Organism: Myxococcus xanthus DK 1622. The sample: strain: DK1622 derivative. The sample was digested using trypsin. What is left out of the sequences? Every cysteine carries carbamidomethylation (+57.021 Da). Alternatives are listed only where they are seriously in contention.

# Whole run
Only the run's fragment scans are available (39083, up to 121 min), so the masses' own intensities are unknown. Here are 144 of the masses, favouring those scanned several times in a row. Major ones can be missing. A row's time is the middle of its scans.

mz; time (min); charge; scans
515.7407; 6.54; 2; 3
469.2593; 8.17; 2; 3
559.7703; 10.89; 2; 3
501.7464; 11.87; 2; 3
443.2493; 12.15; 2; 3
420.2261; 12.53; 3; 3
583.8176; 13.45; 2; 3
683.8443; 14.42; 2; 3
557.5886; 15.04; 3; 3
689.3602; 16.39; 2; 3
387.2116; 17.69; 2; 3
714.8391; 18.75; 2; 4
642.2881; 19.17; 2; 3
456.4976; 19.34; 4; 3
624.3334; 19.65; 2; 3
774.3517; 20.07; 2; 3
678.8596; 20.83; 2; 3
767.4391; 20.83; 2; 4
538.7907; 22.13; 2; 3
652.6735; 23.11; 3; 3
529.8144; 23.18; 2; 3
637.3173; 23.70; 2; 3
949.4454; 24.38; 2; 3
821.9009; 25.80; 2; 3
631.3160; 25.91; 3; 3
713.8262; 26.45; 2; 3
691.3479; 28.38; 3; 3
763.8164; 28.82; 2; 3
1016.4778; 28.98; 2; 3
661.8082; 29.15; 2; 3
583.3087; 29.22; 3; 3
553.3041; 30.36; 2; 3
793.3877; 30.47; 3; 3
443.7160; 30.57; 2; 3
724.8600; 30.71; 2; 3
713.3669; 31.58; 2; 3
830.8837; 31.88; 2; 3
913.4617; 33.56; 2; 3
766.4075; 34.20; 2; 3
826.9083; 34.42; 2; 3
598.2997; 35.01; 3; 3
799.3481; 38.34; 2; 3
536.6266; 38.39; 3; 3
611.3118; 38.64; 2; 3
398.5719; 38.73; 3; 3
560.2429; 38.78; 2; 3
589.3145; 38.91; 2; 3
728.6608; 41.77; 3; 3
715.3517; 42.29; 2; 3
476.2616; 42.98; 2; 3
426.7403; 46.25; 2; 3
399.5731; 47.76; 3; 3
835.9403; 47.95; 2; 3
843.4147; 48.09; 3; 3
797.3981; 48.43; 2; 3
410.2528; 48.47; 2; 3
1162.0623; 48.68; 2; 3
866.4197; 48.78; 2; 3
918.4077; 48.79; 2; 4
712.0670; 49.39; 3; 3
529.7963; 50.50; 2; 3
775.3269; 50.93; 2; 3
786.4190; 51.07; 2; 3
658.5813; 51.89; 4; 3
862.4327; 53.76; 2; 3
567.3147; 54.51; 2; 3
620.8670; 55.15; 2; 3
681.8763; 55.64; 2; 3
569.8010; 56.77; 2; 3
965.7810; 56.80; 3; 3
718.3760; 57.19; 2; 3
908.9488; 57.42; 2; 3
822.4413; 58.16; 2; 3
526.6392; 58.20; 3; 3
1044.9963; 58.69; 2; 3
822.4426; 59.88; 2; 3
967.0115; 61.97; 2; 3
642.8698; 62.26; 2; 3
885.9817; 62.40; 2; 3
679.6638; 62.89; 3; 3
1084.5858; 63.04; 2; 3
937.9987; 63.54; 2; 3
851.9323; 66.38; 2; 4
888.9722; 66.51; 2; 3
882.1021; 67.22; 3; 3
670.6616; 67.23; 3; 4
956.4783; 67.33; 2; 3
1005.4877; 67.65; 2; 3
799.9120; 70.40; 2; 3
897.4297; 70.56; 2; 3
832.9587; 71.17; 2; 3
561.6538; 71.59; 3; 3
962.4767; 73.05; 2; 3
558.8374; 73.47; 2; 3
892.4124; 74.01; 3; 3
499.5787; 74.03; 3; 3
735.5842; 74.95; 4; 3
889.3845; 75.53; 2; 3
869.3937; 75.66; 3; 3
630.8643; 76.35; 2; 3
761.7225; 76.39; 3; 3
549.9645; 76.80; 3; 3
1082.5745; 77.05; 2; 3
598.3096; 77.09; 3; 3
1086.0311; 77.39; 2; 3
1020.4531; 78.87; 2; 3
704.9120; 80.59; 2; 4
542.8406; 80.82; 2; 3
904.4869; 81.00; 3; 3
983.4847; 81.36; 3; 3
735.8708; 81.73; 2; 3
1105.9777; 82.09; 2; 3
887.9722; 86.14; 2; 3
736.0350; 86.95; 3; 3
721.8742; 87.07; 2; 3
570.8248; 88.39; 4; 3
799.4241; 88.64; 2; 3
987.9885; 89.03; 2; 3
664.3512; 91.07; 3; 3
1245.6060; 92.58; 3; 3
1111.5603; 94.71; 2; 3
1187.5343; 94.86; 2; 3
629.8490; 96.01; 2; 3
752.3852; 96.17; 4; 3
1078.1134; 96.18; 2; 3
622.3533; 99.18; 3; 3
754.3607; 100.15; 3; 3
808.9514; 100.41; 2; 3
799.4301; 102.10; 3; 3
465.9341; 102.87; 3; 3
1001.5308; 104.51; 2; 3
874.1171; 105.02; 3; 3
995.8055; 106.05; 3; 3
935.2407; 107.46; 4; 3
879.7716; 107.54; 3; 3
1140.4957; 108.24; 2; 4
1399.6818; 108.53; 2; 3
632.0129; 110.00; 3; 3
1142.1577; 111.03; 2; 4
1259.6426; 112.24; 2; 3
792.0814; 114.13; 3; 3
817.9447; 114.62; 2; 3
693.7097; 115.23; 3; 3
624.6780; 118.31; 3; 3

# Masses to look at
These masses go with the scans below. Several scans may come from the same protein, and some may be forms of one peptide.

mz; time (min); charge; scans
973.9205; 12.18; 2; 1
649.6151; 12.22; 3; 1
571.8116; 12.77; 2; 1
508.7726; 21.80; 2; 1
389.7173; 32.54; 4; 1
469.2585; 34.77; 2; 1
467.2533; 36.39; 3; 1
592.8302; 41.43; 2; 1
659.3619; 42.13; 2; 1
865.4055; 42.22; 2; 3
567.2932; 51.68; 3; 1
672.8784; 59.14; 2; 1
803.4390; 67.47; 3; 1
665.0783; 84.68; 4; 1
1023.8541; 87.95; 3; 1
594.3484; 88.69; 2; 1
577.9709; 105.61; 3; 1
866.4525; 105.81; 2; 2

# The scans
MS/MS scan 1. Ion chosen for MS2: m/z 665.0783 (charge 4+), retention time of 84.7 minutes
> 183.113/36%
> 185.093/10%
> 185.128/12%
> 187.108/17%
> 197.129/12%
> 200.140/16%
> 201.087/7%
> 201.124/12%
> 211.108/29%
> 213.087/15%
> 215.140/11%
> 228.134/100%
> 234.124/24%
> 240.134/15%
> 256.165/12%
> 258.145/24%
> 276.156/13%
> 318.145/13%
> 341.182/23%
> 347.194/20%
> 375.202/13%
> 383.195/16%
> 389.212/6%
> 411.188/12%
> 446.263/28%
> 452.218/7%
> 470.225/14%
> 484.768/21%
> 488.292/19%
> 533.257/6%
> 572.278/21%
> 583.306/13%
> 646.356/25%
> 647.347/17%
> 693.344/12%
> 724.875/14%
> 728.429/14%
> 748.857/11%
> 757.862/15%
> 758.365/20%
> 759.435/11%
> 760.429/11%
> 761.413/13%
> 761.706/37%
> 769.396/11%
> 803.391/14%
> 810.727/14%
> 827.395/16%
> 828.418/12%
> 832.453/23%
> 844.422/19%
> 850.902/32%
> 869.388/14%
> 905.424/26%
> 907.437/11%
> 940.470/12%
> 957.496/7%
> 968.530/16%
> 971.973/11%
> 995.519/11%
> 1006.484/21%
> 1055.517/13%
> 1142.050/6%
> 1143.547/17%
What each peak is: 276.156 y2, 347.194 y3, 446.263 y4, 1006.484 y9, 1143.547 y10, 572.278 y10(2+), 693.344 y12(2+), 757.862 y13(2+), 850.902 y14(2+), 907.437 y15(2+), 971.973 y16(2+), 1142.050 y19(2+), 761.706 y19(3+), 810.727 y20(3+), 228.134 b2, 375.202 b3, 844.422 b7, 957.496 b8, 258.145 y2-18, 748.857 y13-18(2+), 211.108 b2-17, 827.395 b7-17, 940.470 b8-17, 200.140 a2, 185.093 int PD-28, 185.128 int AL, 201.087 int AE, 213.087 int PD, 341.182 int PDK, 470.225 int PDKE, 583.306 int PDKEI, 758.365 y13(2+)+i
Proposed peptides: {"LNFPDKEIWELEHTCALDVAEK": "99%"}
From: DNA-binding protein AsgB (asgB, Q1D899)

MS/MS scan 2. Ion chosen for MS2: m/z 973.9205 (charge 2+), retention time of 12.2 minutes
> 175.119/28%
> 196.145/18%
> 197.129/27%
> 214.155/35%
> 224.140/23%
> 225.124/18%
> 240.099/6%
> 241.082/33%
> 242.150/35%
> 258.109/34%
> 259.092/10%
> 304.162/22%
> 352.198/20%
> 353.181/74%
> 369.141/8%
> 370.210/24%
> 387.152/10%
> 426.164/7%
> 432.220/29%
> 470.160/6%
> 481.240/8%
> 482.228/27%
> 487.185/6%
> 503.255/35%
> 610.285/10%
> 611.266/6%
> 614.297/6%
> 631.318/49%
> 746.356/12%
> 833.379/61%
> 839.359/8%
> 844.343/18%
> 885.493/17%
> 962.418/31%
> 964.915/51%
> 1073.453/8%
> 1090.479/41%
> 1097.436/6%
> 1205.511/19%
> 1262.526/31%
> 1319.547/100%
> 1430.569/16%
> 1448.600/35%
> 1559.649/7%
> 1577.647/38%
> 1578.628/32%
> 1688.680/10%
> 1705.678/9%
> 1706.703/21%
What each peak is: 175.119 y1, 304.162 y2, 432.220 y3, 503.255 y4, 631.318 y5, 833.379 y7, 962.418 y8, 1090.479 y9, 1205.511 y10, 1262.526 y11, 1319.547 y12, 1448.600 y13, 1577.647 y14, 1705.678 y15, 242.150 b2, 370.210 b3, 614.297 y5-17, 1073.453 y9-17, 1430.569 y13-18, 1688.680 y15-17, 844.343 y15-18(2+), 224.140 b2-18, 225.124 b2-17, 352.198 b3-18, 353.181 b3-17, 481.240 b4-18, 482.228 b4-17, 610.285 b5-18, 611.266 b5-17, 839.359 b8-18, 1097.436 b10-17, 214.155 a2, 964.915 p-18(2+), 240.099 int QE-18, 241.082 int EE-18, 258.109 int QE, 259.092 int EE, 369.141 int QEE-18, 387.152 int QEE
Proposed peptides: {"QLQEEGGDQESDQAQER": "99%"}
From: DNA-binding protein AsgB (asgB, Q1D899)

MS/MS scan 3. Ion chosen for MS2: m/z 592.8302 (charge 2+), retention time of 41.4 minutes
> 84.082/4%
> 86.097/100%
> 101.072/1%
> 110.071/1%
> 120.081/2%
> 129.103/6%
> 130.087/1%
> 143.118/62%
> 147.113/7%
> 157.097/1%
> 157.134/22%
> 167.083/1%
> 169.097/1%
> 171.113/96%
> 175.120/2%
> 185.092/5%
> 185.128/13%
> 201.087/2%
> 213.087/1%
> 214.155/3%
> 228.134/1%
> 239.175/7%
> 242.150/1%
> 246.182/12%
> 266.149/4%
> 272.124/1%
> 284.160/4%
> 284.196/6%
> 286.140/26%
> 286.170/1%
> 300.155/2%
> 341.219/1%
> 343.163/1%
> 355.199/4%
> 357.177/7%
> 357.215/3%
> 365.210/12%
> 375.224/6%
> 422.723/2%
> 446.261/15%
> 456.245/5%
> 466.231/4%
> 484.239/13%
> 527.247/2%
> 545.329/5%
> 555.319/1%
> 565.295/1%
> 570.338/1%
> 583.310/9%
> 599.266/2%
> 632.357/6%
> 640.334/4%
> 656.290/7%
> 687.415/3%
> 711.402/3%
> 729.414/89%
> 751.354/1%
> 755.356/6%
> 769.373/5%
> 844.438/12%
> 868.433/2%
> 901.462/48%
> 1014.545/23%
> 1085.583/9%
What each peak is: 147.113 y1, 246.182 y2, 375.224 y3, 446.261 y4, 545.329 y5, 632.357 y6, 729.414 y7, 365.210 y7(2+), 844.438 y8, 422.723 y8(2+), 901.462 y9, 1014.545 y10, 1085.583 y11, 171.113 b2, 284.196 b3, 341.219 b4, 456.245 b5, 640.334 b7, 129.103 y1-18, 130.087 y1-17, 357.215 y3-18, 711.402 y7-18, 143.118 a2, 157.097 int PS-28, 157.134 int AL-28, 167.083 int PS-18, 185.092 int PS, 185.128 int AL, 201.087 int AE, 213.087 int DP, 242.150 int ALG, 266.149 int PSV-18, 284.160 int PSV, 286.140 int LGD, 300.155 int VAE, 355.199 int PSVA, 357.177 int ALGD, 484.239 int PSVAE, 583.310 int PSVAEV, 84.082 imm K-17, 86.097 imm L/I
Proposed peptides: {"VALGDPSVAEVK": "99%"}
From: Protein transporter, outer bacterial membrane secretin (Secretin) family (MXAN_3106, Q1D7R4)

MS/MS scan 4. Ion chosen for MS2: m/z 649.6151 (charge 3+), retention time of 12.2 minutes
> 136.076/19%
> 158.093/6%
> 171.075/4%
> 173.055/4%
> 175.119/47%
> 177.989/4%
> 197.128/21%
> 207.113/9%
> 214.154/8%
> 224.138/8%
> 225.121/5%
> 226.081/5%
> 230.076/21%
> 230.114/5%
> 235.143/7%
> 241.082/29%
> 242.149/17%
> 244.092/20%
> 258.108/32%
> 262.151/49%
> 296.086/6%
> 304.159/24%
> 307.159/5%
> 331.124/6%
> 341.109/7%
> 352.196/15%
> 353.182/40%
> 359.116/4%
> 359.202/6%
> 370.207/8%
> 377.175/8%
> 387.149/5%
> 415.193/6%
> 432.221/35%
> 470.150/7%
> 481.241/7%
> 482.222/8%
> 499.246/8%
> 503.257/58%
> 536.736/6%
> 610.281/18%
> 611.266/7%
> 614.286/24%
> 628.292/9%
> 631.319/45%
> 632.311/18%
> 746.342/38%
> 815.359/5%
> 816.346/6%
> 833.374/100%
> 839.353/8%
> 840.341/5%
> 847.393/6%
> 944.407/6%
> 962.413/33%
Same neutral mass as scan 2, in a different charge state and at about the same time. Recurring here: that scan's b3, y1, y2, y3, y4, y5, y7 and y8.
What each peak is: 175.119 y1, 304.159 y2, 432.221 y3, 503.257 y4, 631.319 y5, 746.342 y6, 833.374 y7, 962.413 y8, 242.149 b2, 370.207 b3, 499.246 b4, 628.292 b5, 158.093 y1-17, 415.193 y3-17, 614.286 y5-17, 307.159 y5-18(2+), 815.359 y7-18, 816.346 y7-17, 944.407 y8-18, 536.736 y9-18(2+), 224.138 b2-18, 225.121 b2-17, 352.196 b3-18, 353.182 b3-17, 481.241 b4-18, 482.222 b4-17, 610.281 b5-18, 611.266 b5-17, 839.353 b8-18, 840.341 b8-17, 214.154 a2, 173.055 int GD, 230.076 int GGD, 230.114 int QE-28, 244.092 int DQ, 258.108 int QE, 331.124 int SDQ, 387.149 int QEE
Proposed peptides: {"QLQEEGGDQESDQAQER": "99%"}
From: DNA-binding protein AsgB (asgB, Q1D899)

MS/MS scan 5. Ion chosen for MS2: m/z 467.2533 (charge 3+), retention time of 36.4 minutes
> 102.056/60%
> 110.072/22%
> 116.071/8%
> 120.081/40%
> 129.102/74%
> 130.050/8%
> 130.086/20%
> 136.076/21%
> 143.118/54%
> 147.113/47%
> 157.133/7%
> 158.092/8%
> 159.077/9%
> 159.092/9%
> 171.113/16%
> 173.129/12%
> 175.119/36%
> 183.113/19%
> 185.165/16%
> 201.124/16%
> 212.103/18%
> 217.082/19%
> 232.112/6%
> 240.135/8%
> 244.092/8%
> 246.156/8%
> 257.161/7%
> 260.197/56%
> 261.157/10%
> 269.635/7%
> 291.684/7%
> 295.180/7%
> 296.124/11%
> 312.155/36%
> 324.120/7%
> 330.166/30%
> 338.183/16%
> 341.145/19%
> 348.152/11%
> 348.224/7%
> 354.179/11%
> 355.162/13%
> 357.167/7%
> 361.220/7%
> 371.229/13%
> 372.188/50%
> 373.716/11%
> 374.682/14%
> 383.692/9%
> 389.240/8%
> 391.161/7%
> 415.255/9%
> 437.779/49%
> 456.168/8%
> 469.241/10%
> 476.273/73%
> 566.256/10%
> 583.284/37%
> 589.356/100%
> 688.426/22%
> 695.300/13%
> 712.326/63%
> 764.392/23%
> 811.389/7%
What each peak is: 147.113 y1, 260.197 y2, 389.240 y3, 476.273 y4, 589.356 y5, 295.180 y5(2+), 688.426 y6, 257.161 b2, 372.188 b3, 469.241 b4, 583.284 b5, 712.326 b6, 811.389 b7, 129.102 y1-18, 130.086 y1-17, 371.229 y3-18, 240.135 b2-17, 120.081 b2-18(2+), 354.179 b3-18, 355.162 b3-17, 566.256 b5-17, 695.300 b6-17, 348.152 b6-17(2+), 173.129 int IS-28, 183.113 int IS-18, 201.124 int IS, 212.103 int PN, 217.082 int SE, 244.092 int QD, 312.155 int ISE-18, 330.166 int ISE, 341.145 int QDP, 102.056 imm E
Proposed peptides: {"KQDPNEVISEIK": "99%"}
From: Protein transporter, outer bacterial membrane secretin (Secretin) family (MXAN_3106, Q1D7R4)

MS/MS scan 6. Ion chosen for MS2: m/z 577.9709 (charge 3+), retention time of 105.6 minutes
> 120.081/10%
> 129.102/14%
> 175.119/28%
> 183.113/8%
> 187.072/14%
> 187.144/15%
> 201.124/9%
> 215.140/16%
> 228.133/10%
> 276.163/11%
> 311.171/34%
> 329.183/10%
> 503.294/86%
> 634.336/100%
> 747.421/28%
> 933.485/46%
What each peak is: 175.119 y1, 276.163 y2, 503.294 y4, 634.336 y5, 747.421 y6, 933.485 y8, 228.133 b3, 329.183 b4, 311.171 b4-18, 187.072 int GE, 187.144 int IT-28, 215.140 int IT
Proposed peptides: {"GGITLEEVGEIMNLTR": "99%"}
From: DNA-binding protein AsgB (asgB, Q1D899)

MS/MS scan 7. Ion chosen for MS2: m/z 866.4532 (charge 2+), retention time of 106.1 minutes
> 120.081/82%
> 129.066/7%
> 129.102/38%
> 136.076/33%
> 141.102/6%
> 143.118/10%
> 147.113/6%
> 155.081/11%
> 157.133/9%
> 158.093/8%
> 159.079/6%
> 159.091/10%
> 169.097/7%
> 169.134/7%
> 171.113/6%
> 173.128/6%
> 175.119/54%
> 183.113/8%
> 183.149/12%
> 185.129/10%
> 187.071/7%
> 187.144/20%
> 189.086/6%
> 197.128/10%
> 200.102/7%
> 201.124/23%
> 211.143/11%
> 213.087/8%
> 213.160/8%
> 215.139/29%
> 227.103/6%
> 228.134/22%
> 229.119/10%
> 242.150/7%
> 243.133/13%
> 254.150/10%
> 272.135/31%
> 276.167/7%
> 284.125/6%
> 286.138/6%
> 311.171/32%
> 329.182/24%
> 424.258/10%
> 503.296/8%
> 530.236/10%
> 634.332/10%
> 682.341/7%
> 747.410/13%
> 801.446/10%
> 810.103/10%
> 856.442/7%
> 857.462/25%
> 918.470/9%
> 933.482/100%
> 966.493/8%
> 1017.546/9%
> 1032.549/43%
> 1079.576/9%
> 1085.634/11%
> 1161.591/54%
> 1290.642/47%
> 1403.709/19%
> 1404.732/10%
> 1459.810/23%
Same neutral mass as scan 6, at another charge and at about the same time. The peaks in common include that scan's b3, b4, y1, y2, y4, y5, y6 and y8.
What each peak is: 175.119 y1, 276.167 y2, 503.296 y4, 634.332 y5, 747.410 y6, 933.482 y8, 1032.549 y9, 1161.591 y10, 1290.642 y11, 1403.709 y12, 228.134 b3, 329.182 b4, 856.442 b9, 158.093 y1-17, 311.171 b4-18, 424.258 b5-18, 682.341 b7-18, 143.118 int GI-28, 171.113 int GI, 187.071 int GE, 187.144 int IT-28, 197.128 int IT-18, 201.124 int EV-28, 215.139 int IT, 229.119 int EV, 243.133 int LE, 286.138 int EVG
Proposed peptides: {"GGITLEEVGEIMNLTR": "99%"}
From: DNA-binding protein AsgB (asgB, Q1D899)

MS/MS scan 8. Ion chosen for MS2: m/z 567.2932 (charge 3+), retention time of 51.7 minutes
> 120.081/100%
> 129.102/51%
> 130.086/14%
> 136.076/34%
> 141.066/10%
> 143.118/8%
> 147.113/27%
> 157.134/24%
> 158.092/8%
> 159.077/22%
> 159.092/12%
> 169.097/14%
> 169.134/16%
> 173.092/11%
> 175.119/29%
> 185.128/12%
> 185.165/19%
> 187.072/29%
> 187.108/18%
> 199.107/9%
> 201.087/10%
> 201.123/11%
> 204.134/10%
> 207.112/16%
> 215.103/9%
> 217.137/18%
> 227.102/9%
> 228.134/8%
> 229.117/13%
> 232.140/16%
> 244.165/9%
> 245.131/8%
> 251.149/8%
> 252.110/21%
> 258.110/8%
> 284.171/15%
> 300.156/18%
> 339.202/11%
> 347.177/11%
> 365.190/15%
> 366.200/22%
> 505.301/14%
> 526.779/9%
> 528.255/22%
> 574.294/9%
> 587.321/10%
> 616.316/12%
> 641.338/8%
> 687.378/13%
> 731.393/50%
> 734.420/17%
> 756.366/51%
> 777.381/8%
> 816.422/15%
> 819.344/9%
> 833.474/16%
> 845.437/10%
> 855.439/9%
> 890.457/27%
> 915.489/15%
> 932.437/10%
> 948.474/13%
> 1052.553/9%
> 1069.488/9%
What each peak is: 147.113 y1, 505.301 y5, 731.393 y7, 366.200 y7(2+), 845.437 y8, 252.110 b2, 365.190 b3, 528.255 b4, 641.338 b5, 756.366 b6, 855.439 b7, 777.381 b14(2+), 129.102 y1-18, 130.086 y1-17, 347.177 b3-18, 136.076 imm Y
Proposed peptides: {"HNLYLDVNPETGSIK": "99%"}
From: DNA-binding protein AsgB (asgB, Q1D899)

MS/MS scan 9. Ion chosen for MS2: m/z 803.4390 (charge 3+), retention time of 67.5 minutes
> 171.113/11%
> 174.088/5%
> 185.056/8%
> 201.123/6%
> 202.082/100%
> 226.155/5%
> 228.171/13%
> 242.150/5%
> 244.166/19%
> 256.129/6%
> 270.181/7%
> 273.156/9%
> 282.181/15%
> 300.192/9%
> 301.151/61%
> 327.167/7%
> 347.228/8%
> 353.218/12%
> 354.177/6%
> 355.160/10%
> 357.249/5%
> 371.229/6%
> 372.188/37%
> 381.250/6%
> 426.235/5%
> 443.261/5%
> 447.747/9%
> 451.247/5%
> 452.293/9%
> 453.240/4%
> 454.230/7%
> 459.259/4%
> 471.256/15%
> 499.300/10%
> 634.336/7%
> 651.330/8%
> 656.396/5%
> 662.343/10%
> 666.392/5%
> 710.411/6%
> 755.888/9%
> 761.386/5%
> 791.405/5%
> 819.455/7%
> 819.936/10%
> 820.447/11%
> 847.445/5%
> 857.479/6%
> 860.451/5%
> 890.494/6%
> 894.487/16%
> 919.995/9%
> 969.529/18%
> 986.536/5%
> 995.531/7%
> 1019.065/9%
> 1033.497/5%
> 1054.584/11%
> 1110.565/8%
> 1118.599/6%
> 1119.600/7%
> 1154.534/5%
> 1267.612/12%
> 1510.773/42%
What each peak is: 244.166 y2, 357.249 y3, 666.392 y6, 894.487 y8, 447.747 y8(2+), 995.531 y9, 1110.565 y10, 1510.773 y14, 755.888 y14(2+), 819.936 y15(2+), 919.995 y17(2+), 969.529 y18(2+), 1019.065 y19(2+), 1054.584 y20(2+), 202.082 b2, 301.151 b3, 372.188 b4, 471.256 b5, 226.155 y2-18, 185.056 b2-17, 354.177 b4-18, 355.160 b4-17, 454.230 b5-17, 174.088 a2, 273.156 a3, 443.261 a5, 171.113 int VA, 201.123 int VT, 228.171 int VK, 270.181 int VAV, 282.181 int VVT-18, 300.192 int VVT, 371.229 int AVVT, 651.330 int PMTAHL
Proposed peptides: {"SNVAVVTVKPGFVDTPMTAHLPK": "99%"}
From: Oxidoreductase, short-chain dehydrogenase/reductase family (MXAN_6631, Q1CXX4)
Likely co-fragmented peptide: FFRPNPTGDGTTEQFYTVSIK [z=3] - 347.228 y3, 451.247 b3, 662.343 b5, 710.411 y6, 857.479 y7

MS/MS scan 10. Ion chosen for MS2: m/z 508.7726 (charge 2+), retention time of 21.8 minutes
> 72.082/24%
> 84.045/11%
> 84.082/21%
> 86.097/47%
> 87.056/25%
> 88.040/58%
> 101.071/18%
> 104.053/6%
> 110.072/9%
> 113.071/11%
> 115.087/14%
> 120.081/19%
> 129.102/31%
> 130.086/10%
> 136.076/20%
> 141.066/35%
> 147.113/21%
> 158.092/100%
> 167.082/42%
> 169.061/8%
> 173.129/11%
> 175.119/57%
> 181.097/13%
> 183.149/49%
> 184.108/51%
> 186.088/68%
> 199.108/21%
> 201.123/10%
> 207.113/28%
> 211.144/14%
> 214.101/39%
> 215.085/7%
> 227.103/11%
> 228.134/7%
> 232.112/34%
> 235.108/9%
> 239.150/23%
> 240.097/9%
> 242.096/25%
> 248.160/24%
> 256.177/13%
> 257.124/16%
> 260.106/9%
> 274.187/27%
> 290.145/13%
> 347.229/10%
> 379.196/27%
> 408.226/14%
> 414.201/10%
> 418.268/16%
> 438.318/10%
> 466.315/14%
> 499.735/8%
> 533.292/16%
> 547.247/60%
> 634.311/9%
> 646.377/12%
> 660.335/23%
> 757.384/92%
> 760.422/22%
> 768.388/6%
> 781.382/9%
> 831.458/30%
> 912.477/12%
What each peak is: 147.113 y1, 248.160 y2, 347.229 y3, 418.268 y4, 533.292 y5, 646.377 y6, 760.422 y7, 831.458 y8, 186.088 b2, 257.124 b3, 129.102 y1-18, 130.086 y1-17, 169.061 b2-17, 240.097 b3-17, 87.056 a1, 158.092 a2, 414.201 int ANLD, 72.082 imm V, 84.082 imm K-17, 86.097 imm L/I, 88.040 imm D
Proposed peptides: {"NAANLDAVTK": "99%"}
From: Oxidoreductase, short-chain dehydrogenase/reductase family (MXAN_6631, Q1CXX4)

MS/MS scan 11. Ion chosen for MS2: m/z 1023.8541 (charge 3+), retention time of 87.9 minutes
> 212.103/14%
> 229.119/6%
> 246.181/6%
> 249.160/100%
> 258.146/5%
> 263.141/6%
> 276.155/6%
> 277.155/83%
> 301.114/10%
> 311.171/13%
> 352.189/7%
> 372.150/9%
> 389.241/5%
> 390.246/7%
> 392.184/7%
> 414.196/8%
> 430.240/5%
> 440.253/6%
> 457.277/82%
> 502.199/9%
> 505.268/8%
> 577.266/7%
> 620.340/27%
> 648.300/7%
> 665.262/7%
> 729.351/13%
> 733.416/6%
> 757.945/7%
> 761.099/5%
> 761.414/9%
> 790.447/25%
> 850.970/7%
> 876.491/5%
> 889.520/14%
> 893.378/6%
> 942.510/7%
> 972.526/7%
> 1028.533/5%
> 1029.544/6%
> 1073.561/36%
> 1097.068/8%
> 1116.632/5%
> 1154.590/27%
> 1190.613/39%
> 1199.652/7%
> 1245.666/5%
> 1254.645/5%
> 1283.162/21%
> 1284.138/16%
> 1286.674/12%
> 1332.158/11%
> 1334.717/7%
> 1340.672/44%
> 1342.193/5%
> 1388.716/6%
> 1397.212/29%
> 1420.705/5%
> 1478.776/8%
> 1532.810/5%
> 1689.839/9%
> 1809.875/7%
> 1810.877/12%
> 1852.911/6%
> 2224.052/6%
What each peak is: 246.181 y2, 457.277 y4, 620.340 y5, 733.416 y6, 790.447 y7, 889.520 y8, 1116.632 y10, 1245.666 y11, 757.945 y13(2+), 850.970 y15(2+), 972.526 y17(2+), 1073.561 y19(2+), 1190.613 y21(2+), 1254.645 y22(2+), 1283.162 y23(2+), 1340.672 y24(2+), 1397.212 y25(2+), 277.155 b2, 390.246 b3, 505.268 b4, 440.253 y4-17, 1332.158 y24-17(2+), 1388.716 y25-17(2+), 249.160 a2, 212.103 int PN, 229.119 int LD, 301.114 int DGQ, 311.171 int PNV, 372.150 int DGQA, 392.184 int YLD, 414.196 int LDGQ
Proposed peptides: {"IYLDGQAYTTQDADRIEQVVGLYPNVK": "99%"}
From: Protein transporter, outer bacterial membrane secretin (Secretin) family (MXAN_3106, Q1D7R4)

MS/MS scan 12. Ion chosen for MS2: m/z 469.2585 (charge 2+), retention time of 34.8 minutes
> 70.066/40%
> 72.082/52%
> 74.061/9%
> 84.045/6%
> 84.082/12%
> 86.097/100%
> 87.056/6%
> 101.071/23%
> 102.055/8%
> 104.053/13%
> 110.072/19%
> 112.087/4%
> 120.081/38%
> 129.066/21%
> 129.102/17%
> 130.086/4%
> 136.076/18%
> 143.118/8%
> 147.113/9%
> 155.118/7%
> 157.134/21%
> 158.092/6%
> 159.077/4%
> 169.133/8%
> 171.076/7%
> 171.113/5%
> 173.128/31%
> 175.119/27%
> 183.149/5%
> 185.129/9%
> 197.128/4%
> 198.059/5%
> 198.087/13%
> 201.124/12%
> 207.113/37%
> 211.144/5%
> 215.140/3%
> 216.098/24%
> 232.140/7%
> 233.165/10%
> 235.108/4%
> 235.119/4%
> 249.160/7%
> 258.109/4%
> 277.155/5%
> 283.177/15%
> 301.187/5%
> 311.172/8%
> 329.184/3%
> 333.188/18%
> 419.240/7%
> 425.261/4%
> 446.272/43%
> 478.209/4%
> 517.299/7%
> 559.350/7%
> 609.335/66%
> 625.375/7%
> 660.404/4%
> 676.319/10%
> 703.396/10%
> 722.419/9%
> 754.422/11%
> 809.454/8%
What each peak is: 175.119 y1, 232.140 y2, 333.188 y3, 446.272 y4, 609.335 y5, 722.419 y6, 809.454 y7, 129.066 b2, 216.098 b3, 329.184 b4, 158.092 y1-17, 198.087 b3-18, 311.172 b4-18, 101.071 a2, 301.187 a4, 159.077 int AS, 173.128 int SL-28, 197.128 int LT-18, 201.124 int SL, 215.140 int LT, 249.160 int LY-28, 277.155 int LY, 74.061 imm T, 86.097 imm L/I, 112.087 imm R-17, 136.076 imm Y
Proposed peptides: {"GASLYLTGR": "99%"}
From: Oxidoreductase, short-chain dehydrogenase/reductase family (MXAN_6631, Q1CXX4)

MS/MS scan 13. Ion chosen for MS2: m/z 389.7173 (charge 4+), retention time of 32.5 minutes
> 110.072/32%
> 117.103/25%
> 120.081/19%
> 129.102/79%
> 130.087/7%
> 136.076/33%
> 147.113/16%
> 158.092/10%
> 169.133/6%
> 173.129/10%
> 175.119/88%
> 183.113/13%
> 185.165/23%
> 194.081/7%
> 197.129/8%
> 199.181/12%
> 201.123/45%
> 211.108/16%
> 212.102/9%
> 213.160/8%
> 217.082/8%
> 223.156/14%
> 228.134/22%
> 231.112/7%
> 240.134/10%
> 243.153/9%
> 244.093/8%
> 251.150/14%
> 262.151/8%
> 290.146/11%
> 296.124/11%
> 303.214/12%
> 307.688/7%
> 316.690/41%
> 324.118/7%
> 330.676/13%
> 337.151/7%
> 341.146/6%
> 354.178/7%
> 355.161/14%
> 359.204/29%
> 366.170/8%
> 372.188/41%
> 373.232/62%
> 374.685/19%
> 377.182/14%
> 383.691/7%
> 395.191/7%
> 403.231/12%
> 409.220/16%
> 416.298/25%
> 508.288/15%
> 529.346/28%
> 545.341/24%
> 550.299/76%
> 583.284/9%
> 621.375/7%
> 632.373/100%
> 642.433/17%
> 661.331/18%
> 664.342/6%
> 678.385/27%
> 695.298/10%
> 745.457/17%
Compared with scan 5, the neutral mass is about 156.10 Da heavier. Shared peaks include scan 5's b3 and b5. Shifted by that mass: scan 5's y1 to 303.214 (y2 here), y2 to 416.298 (y3 here), y3 to 545.341 (y4 here), y4 to 632.373 (y5 here), y5 to 745.457 (y6 here).
What each peak is: 175.119 y1, 303.214 y2, 416.298 y3, 545.341 y4, 632.373 y5, 316.690 y5(2+), 745.457 y6, 373.232 y6(2+), 372.188 b3, 583.284 b5, 158.092 y1-17, 307.688 y5-18(2+), 240.134 b2-17, 120.081 b2-18(2+), 354.178 b3-18, 355.161 b3-17, 695.298 b6-17, 341.146 int QDP
Proposed peptides: {"KQDPNEVISEIKR": "99%"}
From: Protein transporter, outer bacterial membrane secretin (Secretin) family (MXAN_3106, Q1D7R4)

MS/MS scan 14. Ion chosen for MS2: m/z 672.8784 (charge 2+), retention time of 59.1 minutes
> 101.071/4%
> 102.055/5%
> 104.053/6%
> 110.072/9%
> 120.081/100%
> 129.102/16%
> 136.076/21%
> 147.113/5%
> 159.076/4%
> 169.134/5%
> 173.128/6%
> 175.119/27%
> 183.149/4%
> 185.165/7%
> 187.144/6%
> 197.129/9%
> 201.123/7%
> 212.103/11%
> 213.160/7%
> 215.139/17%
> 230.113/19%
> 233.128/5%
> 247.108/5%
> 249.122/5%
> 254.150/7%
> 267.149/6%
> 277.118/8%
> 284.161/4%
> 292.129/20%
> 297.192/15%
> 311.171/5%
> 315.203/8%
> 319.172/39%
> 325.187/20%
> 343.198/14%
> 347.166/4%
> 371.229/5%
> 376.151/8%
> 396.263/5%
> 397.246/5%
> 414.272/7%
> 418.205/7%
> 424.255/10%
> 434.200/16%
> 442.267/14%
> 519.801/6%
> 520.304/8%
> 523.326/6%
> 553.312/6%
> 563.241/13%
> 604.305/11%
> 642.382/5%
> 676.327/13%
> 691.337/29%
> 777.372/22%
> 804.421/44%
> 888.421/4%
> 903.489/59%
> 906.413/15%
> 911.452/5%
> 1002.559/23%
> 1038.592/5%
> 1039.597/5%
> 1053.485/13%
What each peak is: 175.119 y1, 347.166 y3, 418.205 y4, 604.305 y6, 691.337 y7, 804.421 y8, 903.489 y9, 1002.559 y10, 230.113 b3, 343.198 b4, 442.267 b5, 212.103 b3-18, 325.187 b4-18, 424.255 b5-18, 523.326 b6-18, 101.071 a2, 315.203 a4, 414.272 a5, 371.229 int GTLV
Proposed peptides: {"AGTLVVISSVAGDR": "99%"}
From: Oxidoreductase, short-chain dehydrogenase/reductase family (MXAN_6631, Q1CXX4)

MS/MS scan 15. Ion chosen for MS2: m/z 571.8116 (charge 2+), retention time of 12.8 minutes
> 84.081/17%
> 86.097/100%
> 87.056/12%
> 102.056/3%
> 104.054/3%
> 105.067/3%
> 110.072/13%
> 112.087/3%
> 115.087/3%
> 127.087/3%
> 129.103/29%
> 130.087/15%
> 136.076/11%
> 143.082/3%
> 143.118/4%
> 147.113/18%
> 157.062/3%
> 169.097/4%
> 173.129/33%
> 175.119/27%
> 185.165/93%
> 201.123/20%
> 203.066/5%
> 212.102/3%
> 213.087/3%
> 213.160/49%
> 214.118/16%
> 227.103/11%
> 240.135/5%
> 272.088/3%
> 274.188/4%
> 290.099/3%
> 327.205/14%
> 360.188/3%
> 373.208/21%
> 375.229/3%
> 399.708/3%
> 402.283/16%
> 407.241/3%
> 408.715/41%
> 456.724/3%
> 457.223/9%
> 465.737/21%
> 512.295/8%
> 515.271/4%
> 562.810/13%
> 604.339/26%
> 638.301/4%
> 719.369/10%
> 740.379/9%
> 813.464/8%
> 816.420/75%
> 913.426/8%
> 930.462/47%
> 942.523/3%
What each peak is: 175.119 y1, 274.188 y2, 402.283 y3, 604.339 y5, 719.369 y6, 360.188 y6(2+), 816.420 y7, 408.715 y7(2+), 930.462 y8, 465.737 y8(2+), 515.271 y9(2+), 213.160 b2, 327.205 b3, 399.708 y7-18(2+), 457.223 y8-17(2+), 185.165 a2, 562.810 p-18(2+), 203.066 int DS, 212.102 int NP, 213.087 int PD, 214.118 int VN, 84.081 imm K-17, 86.097 imm L/I, 87.056 imm N, 112.087 imm R-17
Proposed peptides: {"IVNPDSDKVR": "99%"}
From: Protein transporter, outer bacterial membrane secretin (Secretin) family (MXAN_3106, Q1D7R4)

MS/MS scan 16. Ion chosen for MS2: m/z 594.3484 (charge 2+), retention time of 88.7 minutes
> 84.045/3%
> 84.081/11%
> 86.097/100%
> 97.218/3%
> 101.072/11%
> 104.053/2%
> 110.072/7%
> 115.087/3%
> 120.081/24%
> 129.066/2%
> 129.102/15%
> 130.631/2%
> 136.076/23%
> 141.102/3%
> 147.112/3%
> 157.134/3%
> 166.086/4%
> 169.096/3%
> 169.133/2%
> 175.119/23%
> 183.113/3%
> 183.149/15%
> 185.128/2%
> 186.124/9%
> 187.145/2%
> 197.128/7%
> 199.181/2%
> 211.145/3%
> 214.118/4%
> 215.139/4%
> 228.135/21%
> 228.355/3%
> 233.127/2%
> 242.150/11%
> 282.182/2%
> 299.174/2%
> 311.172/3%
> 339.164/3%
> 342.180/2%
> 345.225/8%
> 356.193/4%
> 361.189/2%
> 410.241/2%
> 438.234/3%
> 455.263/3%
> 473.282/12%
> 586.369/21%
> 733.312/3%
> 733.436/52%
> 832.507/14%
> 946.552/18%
What each peak is: 175.119 y1, 345.225 y3, 473.282 y4, 586.369 y5, 733.436 y6, 832.507 y7, 946.552 y8, 129.066 b2, 242.150 b3, 356.193 b4, 455.263 b5, 339.164 b4-17, 438.234 b5-17, 101.072 a2, 157.134 int AL-28, 185.128 int AL, 186.124 int NV-28, 214.118 int NV, 228.135 int LN, 299.174 int ALN, 361.189 int NVF, 84.045 imm Q-17, 86.097 imm L/I, 120.081 imm F
Proposed peptides: {"GALNVFLQGLR": "99%"}
From: Oxidoreductase, short-chain dehydrogenase/reductase family (MXAN_6631, Q1CXX4)

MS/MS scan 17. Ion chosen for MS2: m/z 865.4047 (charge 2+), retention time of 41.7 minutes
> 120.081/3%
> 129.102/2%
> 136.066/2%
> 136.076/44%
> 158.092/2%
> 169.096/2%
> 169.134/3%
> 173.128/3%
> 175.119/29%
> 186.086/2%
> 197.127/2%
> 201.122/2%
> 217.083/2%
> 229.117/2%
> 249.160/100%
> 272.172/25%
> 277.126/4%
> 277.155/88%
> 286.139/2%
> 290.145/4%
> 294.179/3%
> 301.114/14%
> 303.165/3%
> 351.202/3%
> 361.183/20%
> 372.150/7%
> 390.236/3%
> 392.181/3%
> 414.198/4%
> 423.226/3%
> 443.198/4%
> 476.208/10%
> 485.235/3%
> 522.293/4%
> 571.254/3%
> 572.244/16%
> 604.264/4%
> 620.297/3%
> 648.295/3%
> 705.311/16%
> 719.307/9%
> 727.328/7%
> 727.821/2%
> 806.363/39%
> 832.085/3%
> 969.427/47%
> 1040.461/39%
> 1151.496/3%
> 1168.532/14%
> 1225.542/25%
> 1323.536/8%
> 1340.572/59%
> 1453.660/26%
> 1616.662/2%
Compared with scan 11, the neutral mass is about 1339.75 Da lighter. Shared peaks include scan 11's b2 and b3. Shifted by that mass, divided by the ion's charge: that scan's y25(2+) to 727.328 (y13(2+) here).
What each peak is: 175.119 y1, 290.145 y2, 361.183 y3, 476.208 y4, 604.264 y5, 705.311 y6, 806.363 y7, 969.427 y8, 1040.461 y9, 1168.532 y10, 1225.542 y11, 1340.572 y12, 1453.660 y13, 727.328 y13(2+), 277.155 b2, 390.236 b3, 158.092 y1-17, 1151.496 y10-17, 1323.536 y12-17, 249.160 a2, 186.086 int GQ, 201.122 int LD-28, 229.117 int LD, 286.139 int LDG, 301.114 int DGQ, 372.150 int DGQA, 392.181 int YLD, 414.198 int LDGQ, 136.076 imm Y
Proposed peptides: {"IYLDGQAYTTQDADR": "99%"}
From: Protein transporter, outer bacterial membrane secretin (Secretin) family (MXAN_3106, Q1D7R4)

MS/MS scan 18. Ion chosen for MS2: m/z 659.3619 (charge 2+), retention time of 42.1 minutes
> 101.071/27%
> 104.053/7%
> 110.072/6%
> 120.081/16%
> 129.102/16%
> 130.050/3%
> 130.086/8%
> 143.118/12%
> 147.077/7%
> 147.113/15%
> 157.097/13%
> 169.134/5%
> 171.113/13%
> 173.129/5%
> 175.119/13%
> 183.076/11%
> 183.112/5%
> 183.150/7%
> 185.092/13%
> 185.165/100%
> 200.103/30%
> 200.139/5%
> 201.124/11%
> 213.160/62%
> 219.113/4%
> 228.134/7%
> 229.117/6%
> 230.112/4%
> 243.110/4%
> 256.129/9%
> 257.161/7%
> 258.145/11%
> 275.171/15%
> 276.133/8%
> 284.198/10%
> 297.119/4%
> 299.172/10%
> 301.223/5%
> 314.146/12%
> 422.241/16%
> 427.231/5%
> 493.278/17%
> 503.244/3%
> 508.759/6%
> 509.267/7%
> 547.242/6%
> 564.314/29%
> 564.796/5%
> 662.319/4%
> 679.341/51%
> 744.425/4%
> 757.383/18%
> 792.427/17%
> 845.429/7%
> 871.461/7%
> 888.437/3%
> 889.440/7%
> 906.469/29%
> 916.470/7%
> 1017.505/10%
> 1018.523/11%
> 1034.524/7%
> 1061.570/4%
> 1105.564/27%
What each peak is: 147.113 y1, 275.171 y2, 422.241 y3, 493.278 y4, 564.314 y5, 679.341 y6, 792.427 y7, 906.469 y8, 1034.524 y9, 1105.564 y10, 213.160 b2, 284.198 b3, 129.102 y1-18, 130.086 y1-17, 257.161 y2-18, 258.145 y2-17, 662.319 y6-17, 889.440 y8-17, 1017.505 y9-17, 185.165 a2, 143.118 int VA-28, 171.113 int VA, 200.103 int AQ, 200.139 int NL-28, 201.124 int LN(deam)-28, 219.113 int AF, 228.134 int NL, 229.117 int LN(deam), 243.110 int QN, 276.133 int FQ, 299.172 int VAQ, 314.146 int AQN, 427.231 int AQNL, 101.071 imm Q, 120.081 imm F
Proposed peptides: {"LVAQNLN(deam)AAFQK": "99%"}
From: Protein transporter, outer bacterial membrane secretin (Secretin) family (MXAN_3106, Q1D7R4)

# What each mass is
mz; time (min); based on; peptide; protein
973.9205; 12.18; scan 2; QLQEEGGDQESDQAQER; asgB
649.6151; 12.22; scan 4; QLQEEGGDQESDQAQER; asgB
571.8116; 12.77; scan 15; IVNPDSDKVR; Protein transporter, outer bacterial membrane secretin (Secretin) family (Q1D7R4)
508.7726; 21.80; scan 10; NAANLDAVTK; Oxidoreductase, short-chain dehydrogenase/reductase family (Q1CXX4)
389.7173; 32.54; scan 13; KQDPNEVISEIKR; Protein transporter, outer bacterial membrane secretin (Secretin) family (Q1D7R4)
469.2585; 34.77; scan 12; GASLYLTGR; Oxidoreductase, short-chain dehydrogenase/reductase family (Q1CXX4)
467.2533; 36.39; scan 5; KQDPNEVISEIK; Protein transporter, outer bacterial membrane secretin (Secretin) family (Q1D7R4)
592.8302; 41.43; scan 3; VALGDPSVAEVK; Protein transporter, outer bacterial membrane secretin (Secretin) family (Q1D7R4)
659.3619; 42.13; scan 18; LVAQNLN(deam)AAFQK; Protein transporter, outer bacterial membrane secretin (Secretin) family (Q1D7R4)
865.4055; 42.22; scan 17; IYLDGQAYTTQDADR; Protein transporter, outer bacterial membrane secretin (Secretin) family (Q1D7R4)
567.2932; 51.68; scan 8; HNLYLDVNPETGSIK; asgB
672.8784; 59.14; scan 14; AGTLVVISSVAGDR; Oxidoreductase, short-chain dehydrogenase/reductase family (Q1CXX4)
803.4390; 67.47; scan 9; SNVAVVTVKPGFVDTPMTAHLPK; Oxidoreductase, short-chain dehydrogenase/reductase family (Q1CXX4)
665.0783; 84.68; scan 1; LNFPDKEIWELEHTCALDVAEK; asgB
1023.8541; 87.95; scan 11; IYLDGQAYTTQDADRIEQVVGLYPNVK; Protein transporter, outer bacterial membrane secretin (Secretin) family (Q1D7R4)
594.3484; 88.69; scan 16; GALNVFLQGLR; Oxidoreductase, short-chain dehydrogenase/reductase family (Q1CXX4)
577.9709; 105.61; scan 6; GGITLEEVGEIMNLTR; asgB
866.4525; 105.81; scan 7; GGITLEEVGEIMNLTR; asgB

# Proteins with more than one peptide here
- Scans 1, 2, 4, 6, 7 and 8: 4 peptides of DNA-binding protein AsgB (asgB, Q1D899). These scans cover residues 6-22 and 82-134 of its 163 residues.
- Scans 3, 5, 11, 13, 15, 17 and 18: 7 peptides of Protein transporter, outer bacterial membrane secretin (Secretin) family (MXAN_3106, Q1D7R4). These scans cover residues 49-60, 97-109, 126-152, 164-175 and 450-459 of its 482 residues.
- Scans 9, 10, 12, 14 and 16: 5 peptides of Oxidoreductase, short-chain dehydrogenase/reductase family (MXAN_6631, Q1CXX4). These scans cover residues 25-43, 130-143, 156-166 and 172-194 of its 245 residues.